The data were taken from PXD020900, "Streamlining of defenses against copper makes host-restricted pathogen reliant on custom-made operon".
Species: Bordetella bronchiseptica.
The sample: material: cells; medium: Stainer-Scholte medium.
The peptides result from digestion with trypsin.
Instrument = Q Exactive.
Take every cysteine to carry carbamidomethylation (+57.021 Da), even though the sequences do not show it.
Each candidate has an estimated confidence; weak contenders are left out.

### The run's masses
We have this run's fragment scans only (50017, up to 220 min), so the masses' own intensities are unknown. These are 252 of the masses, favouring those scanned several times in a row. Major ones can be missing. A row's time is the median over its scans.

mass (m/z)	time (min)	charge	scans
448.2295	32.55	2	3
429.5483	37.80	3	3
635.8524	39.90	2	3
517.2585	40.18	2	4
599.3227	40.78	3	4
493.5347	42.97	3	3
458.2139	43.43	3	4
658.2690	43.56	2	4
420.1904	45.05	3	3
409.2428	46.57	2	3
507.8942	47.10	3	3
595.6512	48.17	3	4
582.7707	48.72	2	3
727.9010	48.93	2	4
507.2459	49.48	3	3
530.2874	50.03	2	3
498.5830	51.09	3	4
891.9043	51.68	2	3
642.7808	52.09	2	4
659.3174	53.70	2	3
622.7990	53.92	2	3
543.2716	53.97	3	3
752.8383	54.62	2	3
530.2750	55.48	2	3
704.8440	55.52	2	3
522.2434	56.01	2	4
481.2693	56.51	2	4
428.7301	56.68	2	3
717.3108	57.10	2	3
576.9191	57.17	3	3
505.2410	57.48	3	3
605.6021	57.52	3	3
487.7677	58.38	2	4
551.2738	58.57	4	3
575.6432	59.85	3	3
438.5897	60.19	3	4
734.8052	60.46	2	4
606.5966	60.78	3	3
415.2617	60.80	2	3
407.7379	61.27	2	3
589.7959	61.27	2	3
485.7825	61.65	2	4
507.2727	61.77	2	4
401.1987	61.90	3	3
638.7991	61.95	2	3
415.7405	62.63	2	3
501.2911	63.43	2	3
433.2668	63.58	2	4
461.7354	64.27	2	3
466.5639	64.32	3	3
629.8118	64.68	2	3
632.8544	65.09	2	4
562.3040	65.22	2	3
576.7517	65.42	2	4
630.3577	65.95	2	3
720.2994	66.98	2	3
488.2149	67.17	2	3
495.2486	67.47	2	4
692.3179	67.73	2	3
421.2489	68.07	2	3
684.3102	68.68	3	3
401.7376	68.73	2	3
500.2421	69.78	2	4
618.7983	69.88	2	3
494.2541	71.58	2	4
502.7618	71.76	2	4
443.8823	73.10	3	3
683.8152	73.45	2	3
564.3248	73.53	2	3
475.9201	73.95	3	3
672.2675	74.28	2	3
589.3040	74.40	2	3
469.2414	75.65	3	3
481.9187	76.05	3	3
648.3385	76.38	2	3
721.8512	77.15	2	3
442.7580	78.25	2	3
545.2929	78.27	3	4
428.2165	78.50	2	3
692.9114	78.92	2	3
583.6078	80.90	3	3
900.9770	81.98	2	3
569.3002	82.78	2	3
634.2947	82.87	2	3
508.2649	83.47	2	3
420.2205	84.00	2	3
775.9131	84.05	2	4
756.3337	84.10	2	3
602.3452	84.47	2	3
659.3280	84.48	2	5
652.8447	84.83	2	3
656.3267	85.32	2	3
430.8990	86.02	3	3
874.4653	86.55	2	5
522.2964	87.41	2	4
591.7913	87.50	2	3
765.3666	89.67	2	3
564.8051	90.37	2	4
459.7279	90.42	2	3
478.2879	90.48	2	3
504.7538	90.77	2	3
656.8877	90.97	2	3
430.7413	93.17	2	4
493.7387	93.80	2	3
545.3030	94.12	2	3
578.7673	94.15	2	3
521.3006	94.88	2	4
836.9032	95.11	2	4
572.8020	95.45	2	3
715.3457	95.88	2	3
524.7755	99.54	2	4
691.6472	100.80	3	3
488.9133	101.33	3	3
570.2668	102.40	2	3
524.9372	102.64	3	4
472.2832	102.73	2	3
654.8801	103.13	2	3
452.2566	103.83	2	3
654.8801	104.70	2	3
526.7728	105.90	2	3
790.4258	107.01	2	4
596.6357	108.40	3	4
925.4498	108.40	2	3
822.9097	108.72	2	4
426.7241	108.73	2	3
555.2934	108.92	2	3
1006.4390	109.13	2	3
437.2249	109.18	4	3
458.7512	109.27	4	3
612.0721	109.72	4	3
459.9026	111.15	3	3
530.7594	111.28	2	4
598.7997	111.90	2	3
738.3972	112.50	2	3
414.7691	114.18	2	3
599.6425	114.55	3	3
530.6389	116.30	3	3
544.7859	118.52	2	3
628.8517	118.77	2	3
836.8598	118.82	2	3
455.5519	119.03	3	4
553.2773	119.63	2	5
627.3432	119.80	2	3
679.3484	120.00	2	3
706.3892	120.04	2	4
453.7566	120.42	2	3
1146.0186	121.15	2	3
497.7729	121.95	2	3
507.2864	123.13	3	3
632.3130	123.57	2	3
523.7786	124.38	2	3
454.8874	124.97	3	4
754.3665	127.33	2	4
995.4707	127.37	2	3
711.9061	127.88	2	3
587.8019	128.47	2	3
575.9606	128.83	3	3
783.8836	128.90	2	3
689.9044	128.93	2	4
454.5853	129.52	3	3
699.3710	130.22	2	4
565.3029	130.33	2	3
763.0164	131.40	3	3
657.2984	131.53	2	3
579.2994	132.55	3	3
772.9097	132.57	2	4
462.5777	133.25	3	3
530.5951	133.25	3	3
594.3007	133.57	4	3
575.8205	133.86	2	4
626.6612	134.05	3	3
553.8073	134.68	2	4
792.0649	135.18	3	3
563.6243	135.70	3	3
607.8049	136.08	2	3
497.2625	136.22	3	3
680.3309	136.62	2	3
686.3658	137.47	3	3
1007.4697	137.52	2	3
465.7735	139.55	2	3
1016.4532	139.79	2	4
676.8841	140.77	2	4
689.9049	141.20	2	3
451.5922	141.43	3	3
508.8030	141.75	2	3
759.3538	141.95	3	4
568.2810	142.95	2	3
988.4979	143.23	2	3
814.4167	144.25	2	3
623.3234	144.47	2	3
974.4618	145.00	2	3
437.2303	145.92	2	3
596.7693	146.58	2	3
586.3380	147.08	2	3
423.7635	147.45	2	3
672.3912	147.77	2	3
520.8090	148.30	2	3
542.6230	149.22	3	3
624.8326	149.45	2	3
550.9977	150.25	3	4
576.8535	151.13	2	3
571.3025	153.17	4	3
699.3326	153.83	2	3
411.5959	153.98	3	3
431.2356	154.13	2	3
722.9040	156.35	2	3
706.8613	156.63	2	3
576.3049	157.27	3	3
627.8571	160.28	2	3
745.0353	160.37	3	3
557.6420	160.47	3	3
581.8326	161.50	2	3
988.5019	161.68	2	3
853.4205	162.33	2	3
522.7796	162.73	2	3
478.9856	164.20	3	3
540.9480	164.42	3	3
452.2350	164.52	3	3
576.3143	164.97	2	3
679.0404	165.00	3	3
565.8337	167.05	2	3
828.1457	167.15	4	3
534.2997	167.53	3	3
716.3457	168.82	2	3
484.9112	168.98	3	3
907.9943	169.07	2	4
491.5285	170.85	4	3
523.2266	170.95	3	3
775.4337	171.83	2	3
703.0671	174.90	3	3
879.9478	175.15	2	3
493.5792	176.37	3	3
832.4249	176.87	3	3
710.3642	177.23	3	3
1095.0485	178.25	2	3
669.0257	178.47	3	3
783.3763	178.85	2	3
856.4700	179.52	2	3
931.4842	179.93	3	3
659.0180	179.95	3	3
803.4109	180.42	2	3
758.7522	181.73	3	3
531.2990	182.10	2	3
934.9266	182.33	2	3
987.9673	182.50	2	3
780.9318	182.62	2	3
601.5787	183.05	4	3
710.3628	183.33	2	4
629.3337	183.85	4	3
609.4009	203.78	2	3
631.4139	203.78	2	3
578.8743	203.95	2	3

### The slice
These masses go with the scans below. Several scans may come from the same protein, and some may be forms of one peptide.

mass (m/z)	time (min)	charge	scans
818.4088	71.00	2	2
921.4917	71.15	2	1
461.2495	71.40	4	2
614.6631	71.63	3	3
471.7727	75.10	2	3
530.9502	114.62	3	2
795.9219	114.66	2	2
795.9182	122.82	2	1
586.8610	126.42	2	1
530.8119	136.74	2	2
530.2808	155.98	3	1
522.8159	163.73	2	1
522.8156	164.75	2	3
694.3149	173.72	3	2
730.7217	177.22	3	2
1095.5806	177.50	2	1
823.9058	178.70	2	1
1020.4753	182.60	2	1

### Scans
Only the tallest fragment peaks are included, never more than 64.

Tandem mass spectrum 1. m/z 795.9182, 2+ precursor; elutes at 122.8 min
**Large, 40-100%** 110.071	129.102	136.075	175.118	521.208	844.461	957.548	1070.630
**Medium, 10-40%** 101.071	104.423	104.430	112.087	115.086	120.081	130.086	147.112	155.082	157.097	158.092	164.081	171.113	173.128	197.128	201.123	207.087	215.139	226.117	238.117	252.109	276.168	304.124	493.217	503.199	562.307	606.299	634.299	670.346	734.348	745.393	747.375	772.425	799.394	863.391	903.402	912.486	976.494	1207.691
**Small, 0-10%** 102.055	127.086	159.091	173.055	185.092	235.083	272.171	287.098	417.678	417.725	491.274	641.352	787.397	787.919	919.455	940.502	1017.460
Assignment: DGGGPHILVNNAGITR (prob. 99%)
From: 3-oxoacyl-[acyl-carrier-protein] reductase (fabG, A0A0H3LSH0)
Fragment matches:
* 175.118 = y1 +R
* 276.168 = y2 +T
* 745.393 = y7
* 844.461 = y8 +V
* 957.548 = y9 +L
* 1070.630 = y10 +I
* 1207.691 = y11 +H
* 173.055 = b2 +DG
* 287.098 = b4 +GG
* 521.208 = b6 +PH
* 634.299 = b7 +I
* 747.375 = b8 +L
* 158.092 = y1-NH3
* 503.199 = b6-H2O
* 493.217 = a6
* 606.299 = a7
* 127.086 = int(GP-CO)
* 155.082 = int(GP)
* 171.113 = int(GI)
* 197.128 = int(IT-H2O)
* 215.139 = int(IT)
* 110.071 = imm H
* 112.087 = imm R-NH3

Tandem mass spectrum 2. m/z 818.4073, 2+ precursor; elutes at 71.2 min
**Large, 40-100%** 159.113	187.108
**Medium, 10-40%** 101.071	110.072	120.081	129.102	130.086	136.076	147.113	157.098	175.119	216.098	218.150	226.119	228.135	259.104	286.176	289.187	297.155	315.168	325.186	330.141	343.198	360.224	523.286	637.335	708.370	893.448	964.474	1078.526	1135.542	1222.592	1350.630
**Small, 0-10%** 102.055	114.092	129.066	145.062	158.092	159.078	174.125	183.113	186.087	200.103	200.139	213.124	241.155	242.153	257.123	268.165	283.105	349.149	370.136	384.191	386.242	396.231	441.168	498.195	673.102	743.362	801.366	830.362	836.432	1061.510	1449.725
Assignment: SVVGASGNAGQANYAAAK (prob. 99%)
From: 3-oxoacyl-[acyl-carrier-protein] reductase (fabG, A0A0H3LSH0)
Fragment matches:
* 147.113 = y1 +K
* 218.150 = y2 +A
* 289.187 = y3 +A
* 360.224 = y4 +A
* 523.286 = y5 +Y
* 637.335 = y6 +N
* 708.370 = y7 +A
* 836.432 = y8 +Q
* 893.448 = y9 +G
* 964.474 = y10 +A
* 1078.526 = y11 +N
* 1135.542 = y12 +G
* 1222.592 = y13 +S
* 1350.630 = y15 +GA
* 1449.725 = y16 +V
* 187.108 = b2 +SV
* 286.176 = b3 +V
* 343.198 = b4 +G
* 743.362 = b9
* 129.102 = y1-H2O
* 130.086 = y1-NH3
* 200.139 = y2-H2O
* 1061.510 = y11-NH3
* 268.165 = b3-H2O
* 325.186 = b4-H2O
* 396.231 = b5-H2O
* 159.113 = a2
* 129.066 = int(GA)
* 145.062 = int(SG)
* 157.098 = int(VG)
* 158.092 = int(NA-CO)
* 159.078 = int(AS)
* 186.087 = int(NA)
* 200.103 = int(QA)
* 216.098 = int(GAS)
* 228.135 = int(VGA)
* 257.123 = int(AGQ)
* 259.104 = int(SGN)
* 315.168 = int(VGAS)
* 330.141 = int(ASGN)
* 349.149 = int(ANY)
* 101.071 = imm Q
* 136.076 = imm Y

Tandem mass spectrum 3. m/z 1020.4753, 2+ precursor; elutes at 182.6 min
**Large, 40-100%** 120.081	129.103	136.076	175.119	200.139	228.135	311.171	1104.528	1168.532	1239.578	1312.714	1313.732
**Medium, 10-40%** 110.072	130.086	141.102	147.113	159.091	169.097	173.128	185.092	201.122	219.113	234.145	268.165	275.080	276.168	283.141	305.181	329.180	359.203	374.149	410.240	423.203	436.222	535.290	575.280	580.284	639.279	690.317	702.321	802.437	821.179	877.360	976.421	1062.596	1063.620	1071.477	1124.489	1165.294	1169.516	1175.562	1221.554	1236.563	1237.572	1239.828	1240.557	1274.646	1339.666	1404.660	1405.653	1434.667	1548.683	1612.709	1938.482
Assignment: NITVNCVAPGFIDTDM[Oxidation]TR (prob. 99%)
From: 3-oxoacyl-[acyl-carrier-protein] reductase (fabG, A0A0H3LSH0)
Fragment matches:
* 175.119 = y1 +R
* 276.168 = y2 +T
* 423.203 = y3 +M[Oxidation]
* 639.279 = y5 +TD
* 1071.477 = y9
* 1168.532 = y10 +P
* 1239.578 = y11 +A
* 1612.709 = y14 +NCV
* 228.135 = b2 +NI
* 329.180 = b3 +T
* 702.321 = b6 +VNC
* 359.203 = y3-CH4SO
* 575.280 = y5-CH4SO
* 1104.528 = y10-CH4SO
* 1221.554 = y11-H2O
* 1274.646 = y12-CH4SO
* 1434.667 = y13-CH4SO
* 311.171 = b3-H2O
* 410.240 = b4-H2O
* 200.139 = a2
* 268.165 = int(VAP)
* 374.149 = int(VNC)
* 120.081 = imm F

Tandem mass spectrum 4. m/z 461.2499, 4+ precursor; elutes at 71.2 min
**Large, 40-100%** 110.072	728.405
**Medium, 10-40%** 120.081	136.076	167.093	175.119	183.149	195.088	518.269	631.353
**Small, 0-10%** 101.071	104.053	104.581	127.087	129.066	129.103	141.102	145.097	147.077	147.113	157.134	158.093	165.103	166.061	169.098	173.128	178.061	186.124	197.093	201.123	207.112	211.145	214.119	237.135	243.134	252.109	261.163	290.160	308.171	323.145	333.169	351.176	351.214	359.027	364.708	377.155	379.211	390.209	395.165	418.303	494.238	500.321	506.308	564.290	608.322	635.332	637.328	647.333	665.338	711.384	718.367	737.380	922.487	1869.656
Assignment: VNVHGGATALGHPIGASGAR (prob. 90%)
From: Acetyl-CoA acetyltransferase (BB4947, A0A0H3LYK1)
Fragment matches:
* 175.119 = y1 +R
* 390.209 = y4 +SGA
* 518.269 = y6 +GA
* 631.353 = y7 +I
* 728.405 = y8 +P
* 364.708 = y8 2+
* 922.487 = y10 +GH
* 214.119 = b2 +VN
* 564.290 = b6
* 635.332 = b7 +A
* 158.093 = y1-NH3
* 711.384 = y8-NH3
* 197.093 = b2-NH3
* 718.367 = b8-H2O
* 186.124 = a2
* 101.071 = int(GA-CO)
* 129.066 = int(GA)
* 167.093 = int(HG-CO)
* 183.149 = int(PI-CO)
* 195.088 = int(HG)
* 211.145 = int(PI)
* 237.135 = int(VH)
* 252.109 = int(HGG)
* 308.171 = int(LGH)
* 323.145 = int(HGGA)
* 351.176 = int(NVH)
* 379.211 = int(ALGH)
* 110.072 = imm H

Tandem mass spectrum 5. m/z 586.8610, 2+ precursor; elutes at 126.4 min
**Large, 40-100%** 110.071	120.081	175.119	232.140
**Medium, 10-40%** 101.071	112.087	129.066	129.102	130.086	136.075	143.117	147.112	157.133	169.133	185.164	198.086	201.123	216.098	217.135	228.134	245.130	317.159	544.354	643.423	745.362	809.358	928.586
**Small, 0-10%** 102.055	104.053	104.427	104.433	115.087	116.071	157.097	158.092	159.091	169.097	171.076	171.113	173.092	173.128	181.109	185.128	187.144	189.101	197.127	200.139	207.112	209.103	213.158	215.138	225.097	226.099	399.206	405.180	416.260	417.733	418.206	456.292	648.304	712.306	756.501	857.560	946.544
Assignment: LMATLVGALRK (prob. 99%)
From: Acetyl-CoA acetyltransferase (BB4947, A0A0H3LYK1)
Fragment matches:
* 147.112 = y1 +K
* 544.354 = y5
* 643.423 = y6 +V
* 756.501 = y7 +L
* 857.560 = y8 +T
* 928.586 = y9 +A
* 245.130 = b2 +LM
* 129.102 = y1-H2O
* 130.086 = y1-NH3
* 456.292 = y9-NH3 2+
* 399.206 = b4-H2O
* 217.135 = a2
* 104.053 = imm M
* 112.087 = imm R-NH3

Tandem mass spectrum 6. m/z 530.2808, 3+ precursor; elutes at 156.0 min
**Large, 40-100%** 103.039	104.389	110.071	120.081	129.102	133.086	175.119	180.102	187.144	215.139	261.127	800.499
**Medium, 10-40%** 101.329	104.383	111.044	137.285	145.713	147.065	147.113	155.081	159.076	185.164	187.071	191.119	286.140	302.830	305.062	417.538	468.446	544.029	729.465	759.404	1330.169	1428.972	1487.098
Assignment: no confident match

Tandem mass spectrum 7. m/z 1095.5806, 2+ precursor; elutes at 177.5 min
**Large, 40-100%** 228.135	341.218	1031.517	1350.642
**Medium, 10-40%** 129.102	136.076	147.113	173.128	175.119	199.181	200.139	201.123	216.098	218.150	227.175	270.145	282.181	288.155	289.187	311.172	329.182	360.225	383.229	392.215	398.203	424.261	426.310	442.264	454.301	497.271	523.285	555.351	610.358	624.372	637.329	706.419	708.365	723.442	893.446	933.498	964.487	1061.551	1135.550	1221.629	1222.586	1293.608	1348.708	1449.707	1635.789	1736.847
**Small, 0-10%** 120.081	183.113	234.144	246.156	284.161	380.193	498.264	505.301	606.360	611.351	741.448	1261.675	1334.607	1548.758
Compared with scan 2, the neutral mass is about 554.35 Da heavier. Shared peaks include that scan's y6, y7, y9, y10, y12, y13, y15 and y16. Moved by the same mass: that scan's b2 to 741.448 (b7 here).
Assignment: IINITSVVGASGNAGQANYAAAK (prob. 99%)
From: 3-oxoacyl-[acyl-carrier-protein] reductase (fabG, A0A0H3LSH0)
Fragment matches:
* 147.113 = y1 +K
* 218.150 = y2 +A
* 289.187 = y3 +A
* 360.225 = y4 +A
* 523.285 = y5 +Y
* 637.329 = y6 +N
* 708.365 = y7 +A
* 893.446 = y9 +GQ
* 964.487 = y10 +A
* 1135.550 = y12 +GN
* 1222.586 = y13 +S
* 1293.608 = y14 +A
* 1350.642 = y15 +G
* 1449.707 = y16 +V
* 1548.758 = y17 +V
* 1635.789 = y18 +S
* 1736.847 = y19 +T
* 227.175 = b2 +II
* 341.218 = b3 +N
* 454.301 = b4 +I
* 555.351 = b5 +T
* 741.448 = b7 +SV
* 129.102 = y1-H2O
* 200.139 = y2-H2O
* 201.123 = y2-NH3
* 624.372 = b6-H2O
* 723.442 = b7-H2O
* 199.181 = a2
* 426.310 = a4
* 216.098 = int(GAS)
* 228.135 = int(IN)
* 270.145 = int(TSV-H2O)
* 288.155 = int(TSV)
* 311.172 = int(NIT-H2O)
* 329.182 = int(NIT)
* 442.264 = int(INIT)
* 136.076 = imm Y

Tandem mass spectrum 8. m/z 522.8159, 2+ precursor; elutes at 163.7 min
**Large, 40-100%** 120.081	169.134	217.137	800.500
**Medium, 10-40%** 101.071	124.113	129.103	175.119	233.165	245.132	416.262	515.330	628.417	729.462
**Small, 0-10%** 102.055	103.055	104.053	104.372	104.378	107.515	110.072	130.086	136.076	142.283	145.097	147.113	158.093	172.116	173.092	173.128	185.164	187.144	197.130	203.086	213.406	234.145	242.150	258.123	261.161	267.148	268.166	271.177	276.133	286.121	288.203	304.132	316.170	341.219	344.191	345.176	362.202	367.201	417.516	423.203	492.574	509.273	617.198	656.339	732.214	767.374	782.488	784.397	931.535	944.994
Against scan 5, the neutral mass is about 128.09 Da lighter. Shared peaks include scan 5's b2. Shifted by that mass: that scan's y5 to 416.262 (y4 here), y6 to 515.330 (y5 here), y7 to 628.417 (y6 here), y8 to 729.462 (y7 here), y9 to 800.500 (y8 here).
Assignment: LMATLVGALR (prob. 99%)
From: Acetyl-CoA acetyltransferase (BB4947, A0A0H3LYK1)
Fragment matches:
* 175.119 = y1 +R
* 288.203 = y2 +L
* 416.262 = y4 +GA
* 515.330 = y5 +V
* 628.417 = y6 +L
* 729.462 = y7 +T
* 800.500 = y8 +A
* 931.535 = y9 +M
* 245.132 = b2 +LM
* 316.170 = b3 +A
* 158.093 = y1-NH3
* 271.177 = y2-NH3
* 782.488 = y8-H2O
* 217.137 = a2
* 242.150 = int(GAL)
* 286.121 = int(MAT-H2O)
* 304.132 = int(MAT)
* 341.219 = int(LVGA)
* 104.053 = imm M
Apparently also in the isolation window: FLQFFQSK (2+, m/z 522.78): y1 147.113, y2 234.145, b2 261.161, y3 362.202, y4 509.273, y5 656.339, y6 784.397

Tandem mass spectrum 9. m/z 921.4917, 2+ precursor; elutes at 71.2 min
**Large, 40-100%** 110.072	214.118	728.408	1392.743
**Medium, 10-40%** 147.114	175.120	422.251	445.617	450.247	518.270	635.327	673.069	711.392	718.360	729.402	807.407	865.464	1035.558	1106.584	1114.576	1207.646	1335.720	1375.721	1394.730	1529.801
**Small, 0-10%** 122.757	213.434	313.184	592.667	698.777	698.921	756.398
The same neutral mass as scan 4, in a different charge state and at about the same time. The peaks in common include scan 4's b2, b7, y1, y6 and y8.
Assignment: VNVHGGATALGHPIGASGAR (prob. 99%)
From: Acetyl-CoA acetyltransferase (BB4947, A0A0H3LYK1)
Fragment matches:
* 175.120 = y1 +R
* 518.270 = y6
* 728.408 = y8 +PI
* 865.464 = y9 +H
* 1035.558 = y11 +LG
* 1106.584 = y12 +A
* 1207.646 = y13 +T
* 1335.720 = y15 +GA
* 1392.743 = y16 +G
* 1529.801 = y17 +H
* 214.118 = b2 +VN
* 313.184 = b3 +V
* 450.247 = b4 +H
* 635.327 = b7 +GGA
* 807.407 = b9 +TA
* 1114.576 = b12 +LGH
* 711.392 = y8-NH3
* 1375.721 = y16-NH3
* 756.398 = y17-H2O 2+
* 718.360 = b8-H2O
* 422.251 = a4
* 110.072 = imm H

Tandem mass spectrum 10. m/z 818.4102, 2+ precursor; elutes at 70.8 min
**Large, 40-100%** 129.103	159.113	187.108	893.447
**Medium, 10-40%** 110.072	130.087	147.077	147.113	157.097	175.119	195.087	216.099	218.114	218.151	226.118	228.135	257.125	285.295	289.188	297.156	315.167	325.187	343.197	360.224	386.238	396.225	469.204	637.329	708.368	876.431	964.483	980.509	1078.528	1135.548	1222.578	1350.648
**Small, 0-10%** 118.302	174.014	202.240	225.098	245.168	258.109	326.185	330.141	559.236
Same precursor as scan 2. Shared peaks include scan 2's y6, y7, y9, y10, y11, y12, y13 and y15.
Assignment: SVVGASGNAGQANYAAAK (prob. 99%)
From: 3-oxoacyl-[acyl-carrier-protein] reductase (fabG, A0A0H3LSH0)
Fragment matches:
* 147.113 = y1 +K
* 218.151 = y2 +A
* 289.188 = y3 +A
* 360.224 = y4 +A
* 637.329 = y6 +NY
* 708.368 = y7 +A
* 893.447 = y9 +GQ
* 964.483 = y10 +A
* 1078.528 = y11 +N
* 1135.548 = y12 +G
* 1222.578 = y13 +S
* 1350.648 = y15 +GA
* 187.108 = b2 +SV
* 343.197 = b4 +VG
* 129.103 = y1-H2O
* 130.087 = y1-NH3
* 325.187 = b4-H2O
* 396.225 = b5-H2O
* 159.113 = a2
* 157.097 = int(VG)
* 216.099 = int(GAS)
* 228.135 = int(VGA)
* 257.125 = int(AGQ)
* 315.167 = int(VGAS)
* 330.141 = int(ASGN)

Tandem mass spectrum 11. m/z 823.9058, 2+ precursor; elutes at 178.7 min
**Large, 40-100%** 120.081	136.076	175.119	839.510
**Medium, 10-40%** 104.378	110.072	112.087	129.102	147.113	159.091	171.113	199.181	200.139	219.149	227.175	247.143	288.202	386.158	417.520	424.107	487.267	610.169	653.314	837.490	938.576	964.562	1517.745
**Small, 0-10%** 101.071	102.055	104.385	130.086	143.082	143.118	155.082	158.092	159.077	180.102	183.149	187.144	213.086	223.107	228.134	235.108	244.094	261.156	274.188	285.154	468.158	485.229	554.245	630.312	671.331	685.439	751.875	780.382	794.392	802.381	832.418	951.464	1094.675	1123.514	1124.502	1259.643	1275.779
Assignment: not identified

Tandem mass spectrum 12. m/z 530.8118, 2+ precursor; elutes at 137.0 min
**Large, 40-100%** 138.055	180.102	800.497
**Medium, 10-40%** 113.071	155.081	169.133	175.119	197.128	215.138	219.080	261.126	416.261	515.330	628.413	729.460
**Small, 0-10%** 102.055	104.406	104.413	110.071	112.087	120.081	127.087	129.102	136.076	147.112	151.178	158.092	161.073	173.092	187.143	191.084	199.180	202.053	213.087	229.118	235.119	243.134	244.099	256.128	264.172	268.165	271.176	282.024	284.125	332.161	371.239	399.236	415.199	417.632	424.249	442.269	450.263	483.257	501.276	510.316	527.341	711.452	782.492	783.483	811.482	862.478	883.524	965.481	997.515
Relative to scan 8, the neutral mass is about 15.99 Da heavier. Recurring here: that scan's y1, y4, y5, y6, y7 and y8. Shifted by that mass: that scan's b2 to 261.126, b3 to 332.161.
Assignment: LM[Oxidation]ATLVGALR (prob. 99%)
From: Acetyl-CoA acetyltransferase (BB4947, A0A0H3LYK1)
Fragment matches:
* 175.119 = y1 +R
* 416.261 = y4 +GAL
* 515.330 = y5 +V
* 628.413 = y6 +L
* 729.460 = y7 +T
* 800.497 = y8 +A
* 261.126 = b2 +LM[Oxidation]
* 332.161 = b3 +A
* 158.092 = y1-NH3
* 271.176 = y2-NH3
* 399.236 = y4-NH3
* 711.452 = y7-H2O
* 782.492 = y8-H2O
* 197.128 = b2-CH4SO
* 268.165 = b3-CH4SO
* 415.199 = b4-H2O
* 112.087 = imm R-NH3

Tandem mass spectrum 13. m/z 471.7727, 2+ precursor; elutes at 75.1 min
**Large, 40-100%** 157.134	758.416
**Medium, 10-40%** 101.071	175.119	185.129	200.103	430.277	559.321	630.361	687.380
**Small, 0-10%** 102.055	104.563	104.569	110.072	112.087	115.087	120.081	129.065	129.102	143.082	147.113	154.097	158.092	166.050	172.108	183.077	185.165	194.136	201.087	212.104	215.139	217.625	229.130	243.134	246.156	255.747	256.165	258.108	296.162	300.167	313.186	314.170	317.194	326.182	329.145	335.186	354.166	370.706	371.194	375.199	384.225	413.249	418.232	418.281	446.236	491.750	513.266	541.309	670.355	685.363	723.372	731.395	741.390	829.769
Assignment: AIAQELAAR (prob. 99%)
From: 3-oxoacyl-[acyl-carrier-protein] reductase (fabG, A0A0H3LSH0)
Fragment matches:
* 175.119 = y1 +R
* 246.156 = y2 +A
* 317.194 = y3 +A
* 430.277 = y4 +L
* 559.321 = y5 +E
* 687.380 = y6 +Q
* 758.416 = y7 +A
* 185.129 = b2 +AI
* 256.165 = b3 +A
* 384.225 = b4 +Q
* 513.266 = b5 +E
* 158.092 = y1-NH3
* 229.130 = y2-NH3
* 300.167 = y3-NH3
* 413.249 = y4-NH3
* 541.309 = y5-H2O
* 670.355 = y6-NH3
* 335.186 = y6-H2O 2+
* 741.390 = y7-NH3
* 370.706 = y7-H2O 2+
* 157.134 = a2
* 115.087 = int(AA-CO)
* 143.082 = int(AA)
* 172.108 = int(AQ-CO)
* 200.103 = int(AQ)
* 215.139 = int(EL-CO)
* 243.134 = int(EL)
* 258.108 = int(QE)
* 296.162 = int(ELA-H2O)
* 314.170 = int(ELA)
* 329.145 = int(AQE)
* 371.194 = int(QEL)
* 101.071 = imm Q
* 102.055 = imm E
* 112.087 = imm R-NH3
Apparently also in the isolation window: ALQALAAER (2+, m/z 471.77): b3 313.186, y3 375.199, y4 446.236, y6 630.361

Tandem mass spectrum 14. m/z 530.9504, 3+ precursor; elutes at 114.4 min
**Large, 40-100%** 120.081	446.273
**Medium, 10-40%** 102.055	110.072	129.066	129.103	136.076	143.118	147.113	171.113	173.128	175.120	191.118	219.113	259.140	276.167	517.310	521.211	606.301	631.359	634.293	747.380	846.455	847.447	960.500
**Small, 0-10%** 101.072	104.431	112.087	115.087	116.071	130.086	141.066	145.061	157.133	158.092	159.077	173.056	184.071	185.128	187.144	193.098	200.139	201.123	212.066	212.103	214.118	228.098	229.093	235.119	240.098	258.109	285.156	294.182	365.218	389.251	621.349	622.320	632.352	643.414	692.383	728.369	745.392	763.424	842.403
Same neutral mass as scan 1, at another charge, but 8 min earlier. Shared peaks include scan 1's b2, b6, b7, b8, y1, y2 and y7.
Assignment: DGGGPHILVNNAGITR (prob. 99%)
From: 3-oxoacyl-[acyl-carrier-protein] reductase (fabG, A0A0H3LSH0)
Fragment matches:
* 175.120 = y1 +R
* 276.167 = y2 +T
* 389.251 = y3 +I
* 446.273 = y4 +G
* 517.310 = y5 +A
* 631.359 = y6 +N
* 745.392 = y7 +N
* 173.056 = b2 +DG
* 521.211 = b6
* 634.293 = b7 +I
* 747.380 = b8 +L
* 846.455 = b9 +V
* 960.500 = b10 +N
* 158.092 = y1-NH3
* 259.140 = y2-NH3
* 728.369 = y7-NH3
* 212.066 = b3-H2O
* 145.061 = a2
* 606.301 = a7
* 212.103 = int(GGP)
* 110.072 = imm H
* 112.087 = imm R-NH3

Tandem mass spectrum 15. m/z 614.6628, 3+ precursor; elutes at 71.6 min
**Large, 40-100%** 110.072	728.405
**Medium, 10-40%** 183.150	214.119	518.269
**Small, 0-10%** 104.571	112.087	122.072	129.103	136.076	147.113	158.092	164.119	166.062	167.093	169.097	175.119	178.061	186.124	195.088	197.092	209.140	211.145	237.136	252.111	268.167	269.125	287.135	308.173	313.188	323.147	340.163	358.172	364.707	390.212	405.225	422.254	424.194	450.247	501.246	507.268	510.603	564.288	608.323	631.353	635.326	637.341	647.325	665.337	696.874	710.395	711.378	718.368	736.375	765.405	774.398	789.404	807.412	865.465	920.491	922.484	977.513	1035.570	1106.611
The same neutral mass as scan 9, in a different charge state and at about the same time. Recurring here: that scan's b4, b7, b9, y1, y6, y8, y9 and y11.
Assignment: VNVHGGATALGHPIGASGAR (prob. 99%)
From: Acetyl-CoA acetyltransferase (BB4947, A0A0H3LYK1)
Fragment matches:
* 175.119 = y1 +R
* 390.212 = y4 +SGA
* 518.269 = y6 +GA
* 631.353 = y7 +I
* 728.405 = y8 +P
* 364.707 = y8 2+
* 865.465 = y9 +H
* 922.484 = y10 +G
* 1035.570 = y11 +L
* 1106.611 = y12 +A
* 696.874 = y16 2+
* 765.405 = y17 2+ +H
* 510.603 = y17 3+
* 214.119 = b2 +VN
* 313.188 = b3 +V
* 450.247 = b4 +H
* 507.268 = b5 +G
* 564.288 = b6 +G
* 635.326 = b7 +A
* 736.375 = b8 +T
* 807.412 = b9 +A
* 920.491 = b10 +L
* 977.513 = b11 +G
* 158.092 = y1-NH3
* 501.246 = y6-NH3
* 710.395 = y8-H2O
* 711.378 = y8-NH3
* 197.092 = b2-NH3
* 718.368 = b8-H2O
* 789.404 = b9-H2O
* 186.124 = a2
* 422.254 = a4
* 167.093 = int(HG-CO)
* 183.150 = int(PI-CO)
* 195.088 = int(HG)
* 209.140 = int(VH-CO)
* 211.145 = int(PI)
* 237.136 = int(VH)
* 252.111 = int(HGG)
* 268.167 = int(PIG)
* 287.135 = int(GGAT)
* 308.173 = int(LGH)
* 323.147 = int(HGGA)
* 405.225 = int(LGHP)
* 110.072 = imm H
* 112.087 = imm R-NH3

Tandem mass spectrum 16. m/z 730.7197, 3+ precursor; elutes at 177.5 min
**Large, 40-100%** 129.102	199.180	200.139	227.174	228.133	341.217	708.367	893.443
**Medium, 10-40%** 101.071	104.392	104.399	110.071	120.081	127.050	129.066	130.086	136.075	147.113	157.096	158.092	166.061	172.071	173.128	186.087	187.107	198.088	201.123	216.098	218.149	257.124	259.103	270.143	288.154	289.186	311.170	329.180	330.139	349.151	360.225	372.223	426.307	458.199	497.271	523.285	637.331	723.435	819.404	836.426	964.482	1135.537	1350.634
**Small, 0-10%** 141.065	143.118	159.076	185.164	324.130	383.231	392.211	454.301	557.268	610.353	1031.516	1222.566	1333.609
Same neutral mass as scan 7, in a different charge state and at about the same time. Recurring here: that scan's y5, y6, y7, y9, y10, y12, y13 and y15.
Assignment: IINITSVVGASGNAGQANYAAAK (prob. 99%)
From: 3-oxoacyl-[acyl-carrier-protein] reductase (fabG, A0A0H3LSH0)
Fragment matches:
* 147.113 = y1 +K
* 218.149 = y2 +A
* 289.186 = y3 +A
* 360.225 = y4 +A
* 523.285 = y5 +Y
* 637.331 = y6 +N
* 708.367 = y7 +A
* 836.426 = y8 +Q
* 893.443 = y9 +G
* 964.482 = y10 +A
* 1135.537 = y12 +GN
* 1222.566 = y13 +S
* 1350.634 = y15 +GA
* 227.174 = b2 +II
* 341.217 = b3 +N
* 454.301 = b4 +I
* 129.102 = y1-H2O
* 130.086 = y1-NH3
* 200.139 = y2-H2O
* 201.123 = y2-NH3
* 819.404 = y8-NH3
* 1333.609 = y15-NH3
* 723.435 = b7-H2O
* 199.180 = a2
* 426.307 = a4
* 129.066 = int(GA)
* 141.065 = int(AS-H2O)
* 157.096 = int(VG)
* 158.092 = int(NA-CO)
* 159.076 = int(AS)
* 172.071 = int(GN)
* 186.087 = int(NA)
* 187.107 = int(SV)
* 198.088 = int(GAS-H2O)
* 216.098 = int(GAS)
* 228.133 = int(IN)
* 257.124 = int(AGQ)
* 259.103 = int(SGN)
* 270.143 = int(TSV-H2O)
* 288.154 = int(TSV)
* 311.170 = int(NIT-H2O)
* 329.180 = int(NIT)
* 330.139 = int(ASGN)
* 349.151 = int(ANY)
* 101.071 = imm Q
* 136.075 = imm Y

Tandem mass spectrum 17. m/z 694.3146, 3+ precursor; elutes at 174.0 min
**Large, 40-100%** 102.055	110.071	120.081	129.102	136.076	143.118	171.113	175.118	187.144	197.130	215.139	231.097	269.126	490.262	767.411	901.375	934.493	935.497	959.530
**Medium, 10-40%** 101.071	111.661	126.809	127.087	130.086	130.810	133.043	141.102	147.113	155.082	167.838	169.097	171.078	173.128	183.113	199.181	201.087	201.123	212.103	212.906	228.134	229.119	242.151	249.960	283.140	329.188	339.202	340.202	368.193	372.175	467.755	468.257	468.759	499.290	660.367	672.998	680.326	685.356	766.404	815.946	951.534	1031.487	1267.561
Assignment: unassigned

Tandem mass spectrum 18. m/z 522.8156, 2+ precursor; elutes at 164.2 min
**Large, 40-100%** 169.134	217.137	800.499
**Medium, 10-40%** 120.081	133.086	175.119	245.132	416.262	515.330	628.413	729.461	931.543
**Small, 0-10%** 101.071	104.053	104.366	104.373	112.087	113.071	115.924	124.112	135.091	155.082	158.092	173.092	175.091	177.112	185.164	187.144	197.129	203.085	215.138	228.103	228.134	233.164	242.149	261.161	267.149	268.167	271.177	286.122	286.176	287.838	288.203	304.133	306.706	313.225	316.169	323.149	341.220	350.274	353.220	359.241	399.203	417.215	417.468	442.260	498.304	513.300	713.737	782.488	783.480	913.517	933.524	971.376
Same precursor as scan 8. Recurring here: scan 8's y1, y2, y4, y5, y6, y7, y8 and y9.
Assignment: LMATLVGALR (prob. 99%)
From: Acetyl-CoA acetyltransferase (BB4947, A0A0H3LYK1)
Fragment matches:
* 175.119 = y1 +R
* 288.203 = y2 +L
* 359.241 = y3 +A
* 416.262 = y4 +G
* 515.330 = y5 +V
* 628.413 = y6 +L
* 729.461 = y7 +T
* 800.499 = y8 +A
* 931.543 = y9 +M
* 245.132 = b2 +LM
* 316.169 = b3 +A
* 417.215 = b4 +T
* 158.092 = y1-NH3
* 271.177 = y2-NH3
* 498.304 = y5-NH3
* 782.488 = y8-H2O
* 783.480 = y8-NH3
* 399.203 = b4-H2O
* 217.137 = a2
* 155.082 = int(AT-H2O)
* 173.092 = int(AT)
* 175.091 = int(MA-CO)
* 187.144 = int(TL-CO)
* 197.129 = int(TL-H2O)
* 203.085 = int(MA)
* 215.138 = int(TL)
* 228.134 = int(VGA)
* 242.149 = int(GAL)
* 268.167 = int(ATL-H2O)
* 286.122 = int(MAT-H2O)
* 286.176 = int(ATL)
* 304.133 = int(MAT)
* 341.220 = int(LVGA)
* 104.053 = imm M
* 112.087 = imm R-NH3

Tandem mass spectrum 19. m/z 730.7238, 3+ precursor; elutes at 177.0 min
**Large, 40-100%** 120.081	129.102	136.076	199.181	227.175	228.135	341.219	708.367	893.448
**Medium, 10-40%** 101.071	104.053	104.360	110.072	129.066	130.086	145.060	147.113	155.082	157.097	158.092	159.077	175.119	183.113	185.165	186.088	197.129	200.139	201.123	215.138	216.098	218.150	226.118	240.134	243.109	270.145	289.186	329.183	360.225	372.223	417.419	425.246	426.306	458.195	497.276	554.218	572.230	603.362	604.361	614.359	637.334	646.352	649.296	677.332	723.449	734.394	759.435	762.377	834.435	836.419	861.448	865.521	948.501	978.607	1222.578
Same neutral mass as scan 7, at another charge. Recurring here: that scan's y1, y2, y3, y4, y6, y7, y9 and y13.
Assignment: IINITSVVGASGNAGQANYAAAK (prob. 99%)
From: 3-oxoacyl-[acyl-carrier-protein] reductase (fabG, A0A0H3LSH0)
Fragment matches:
* 147.113 = y1 +K
* 218.150 = y2 +A
* 289.186 = y3 +A
* 360.225 = y4 +A
* 637.334 = y6 +NY
* 708.367 = y7 +A
* 836.419 = y8 +Q
* 893.448 = y9 +G
* 1222.578 = y13
* 227.175 = b2 +II
* 341.219 = b3 +N
* 129.102 = y1-H2O
* 130.086 = y1-NH3
* 200.139 = y2-H2O
* 201.123 = y2-NH3
* 199.181 = a2
* 216.098 = int(GAS)
* 228.135 = int(VGA)
* 243.109 = int(GNA)
* 329.183 = int(NIT)
* 101.071 = imm Q
* 136.076 = imm Y

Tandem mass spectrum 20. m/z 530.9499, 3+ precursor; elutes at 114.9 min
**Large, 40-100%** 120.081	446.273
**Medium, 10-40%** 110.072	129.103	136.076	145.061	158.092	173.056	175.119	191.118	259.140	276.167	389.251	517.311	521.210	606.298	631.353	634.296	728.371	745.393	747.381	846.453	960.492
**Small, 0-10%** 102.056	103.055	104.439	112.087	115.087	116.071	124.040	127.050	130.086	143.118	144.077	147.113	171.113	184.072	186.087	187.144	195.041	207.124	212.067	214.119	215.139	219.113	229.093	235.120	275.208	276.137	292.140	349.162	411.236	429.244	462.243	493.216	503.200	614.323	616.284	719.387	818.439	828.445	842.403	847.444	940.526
The same precursor as scan 14. Recurring here: that scan's b10, y1, y2, y3, y4, y5, y6 and y7.
Assignment: DGGGPHILVNNAGITR (prob. 99%)
From: 3-oxoacyl-[acyl-carrier-protein] reductase (fabG, A0A0H3LSH0)
Fragment matches:
* 175.119 = y1 +R
* 276.167 = y2 +T
* 389.251 = y3 +I
* 446.273 = y4 +G
* 517.311 = y5 +A
* 631.353 = y6 +N
* 745.393 = y7 +N
* 173.056 = b2 +DG
* 521.210 = b6
* 634.296 = b7 +I
* 747.381 = b8 +L
* 846.453 = b9 +V
* 960.492 = b10 +N
* 158.092 = y1-NH3
* 259.140 = y2-NH3
* 429.244 = y4-NH3
* 614.323 = y6-NH3
* 728.371 = y7-NH3
* 940.526 = y9-NH3
* 212.067 = b3-H2O
* 503.200 = b6-H2O
* 616.284 = b7-H2O
* 828.445 = b9-H2O
* 145.061 = a2
* 493.216 = a6
* 606.298 = a7
* 719.387 = a8
* 143.118 = int(GI-CO)
* 171.113 = int(GI)
* 186.087 = int(NA)
* 187.144 = int(IT-CO)
* 207.124 = int(PH-CO)
* 214.119 = int(VN)
* 215.139 = int(IT)
* 229.093 = int(NN)
* 235.120 = int(PH)
* 292.140 = int(GPH)
* 349.162 = int(GGPH)
* 110.072 = imm H
* 112.087 = imm R-NH3

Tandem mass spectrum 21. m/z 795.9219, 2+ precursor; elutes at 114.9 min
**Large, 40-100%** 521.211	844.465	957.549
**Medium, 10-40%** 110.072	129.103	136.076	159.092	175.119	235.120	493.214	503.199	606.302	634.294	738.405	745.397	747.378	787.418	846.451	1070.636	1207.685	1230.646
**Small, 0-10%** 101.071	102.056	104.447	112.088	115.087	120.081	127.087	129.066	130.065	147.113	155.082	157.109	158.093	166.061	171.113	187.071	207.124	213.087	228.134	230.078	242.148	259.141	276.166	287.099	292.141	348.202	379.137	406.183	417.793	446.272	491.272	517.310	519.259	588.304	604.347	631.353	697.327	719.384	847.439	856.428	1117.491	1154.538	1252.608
Same neutral mass as scan 14, in a different charge state. The peaks in common include scan 14's b8, b9, y1, y2, y4, y5, y6 and y7.
Assignment: DGGGPHILVNNAGITR (prob. 99%)
From: 3-oxoacyl-[acyl-carrier-protein] reductase (fabG, A0A0H3LSH0)
Fragment matches:
* 175.119 = y1 +R
* 276.166 = y2 +T
* 446.272 = y4 +GI
* 517.310 = y5 +A
* 631.353 = y6 +N
* 745.397 = y7 +N
* 844.465 = y8 +V
* 957.549 = y9 +L
* 1070.636 = y10 +I
* 1207.685 = y11 +H
* 604.347 = y11 2+
* 738.405 = y15 2+
* 230.078 = b3 +DGG
* 287.099 = b4 +G
* 521.211 = b6 +PH
* 634.294 = b7 +I
* 747.378 = b8 +L
* 846.451 = b9 +V
* 157.109 = y1-H2O
* 158.093 = y1-NH3
* 259.141 = y2-NH3
* 503.199 = b6-H2O
* 493.214 = a6
* 606.302 = a7
* 719.384 = a8
* 787.418 = parent-NH3 2+
* 101.071 = int(AG-CO)
* 127.087 = int(GP-CO)
* 129.066 = int(AG)
* 155.082 = int(GP)
* 171.113 = int(GI)
* 207.124 = int(PH-CO)
* 235.120 = int(PH)
* 242.148 = int(AGI)
* 292.141 = int(GPH)
* 348.202 = int(PHI)
* 110.072 = imm H
* 112.088 = imm R-NH3

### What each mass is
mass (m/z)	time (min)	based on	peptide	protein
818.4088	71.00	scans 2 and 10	SVVGASGNAGQANYAAAK	fabG
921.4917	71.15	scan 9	VNVHGGATALGHPIGASGAR	Acetyl-CoA acetyltransferase (A0A0H3LYK1)
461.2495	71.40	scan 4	VNVHGGATALGHPIGASGAR	Acetyl-CoA acetyltransferase (A0A0H3LYK1)
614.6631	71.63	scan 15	VNVHGGATALGHPIGASGAR	Acetyl-CoA acetyltransferase (A0A0H3LYK1)
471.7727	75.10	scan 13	AIAQELAAR	fabG
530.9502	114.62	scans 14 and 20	DGGGPHILVNNAGITR	fabG
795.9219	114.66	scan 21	DGGGPHILVNNAGITR	fabG
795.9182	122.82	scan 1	DGGGPHILVNNAGITR	fabG
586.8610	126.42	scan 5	LMATLVGALRK	Acetyl-CoA acetyltransferase (A0A0H3LYK1)
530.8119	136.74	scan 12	LM[Oxidation]ATLVGALR	Acetyl-CoA acetyltransferase (A0A0H3LYK1)
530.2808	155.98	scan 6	not assigned	-
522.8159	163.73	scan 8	LMATLVGALR	Acetyl-CoA acetyltransferase (A0A0H3LYK1)
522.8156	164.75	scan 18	LMATLVGALR	Acetyl-CoA acetyltransferase (A0A0H3LYK1)
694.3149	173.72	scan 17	not assigned	-
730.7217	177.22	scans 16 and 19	IINITSVVGASGNAGQANYAAAK	fabG
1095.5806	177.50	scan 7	IINITSVVGASGNAGQANYAAAK	fabG
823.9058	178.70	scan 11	not assigned	-
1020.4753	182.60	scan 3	NITVNCVAPGFIDTDM[Oxidation]TR	fabG

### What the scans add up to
- Scans 1, 2, 3, 7, 10, 13, 14, 16, 19, 20 and 21: 5 peptides of 3-oxoacyl-[acyl-carrier-protein] reductase (fabG, A0A0H3LSH0). These scans cover residues 25-33, 82-97, 139-161 and 179-196 of its 250 residues.
- Scans 4, 5, 8, 9, 12, 15 and 18: 3 peptides of Acetyl-CoA acetyltransferase (BB4947, A0A0H3LYK1). These scans cover residues 338-368 of its 393 residues.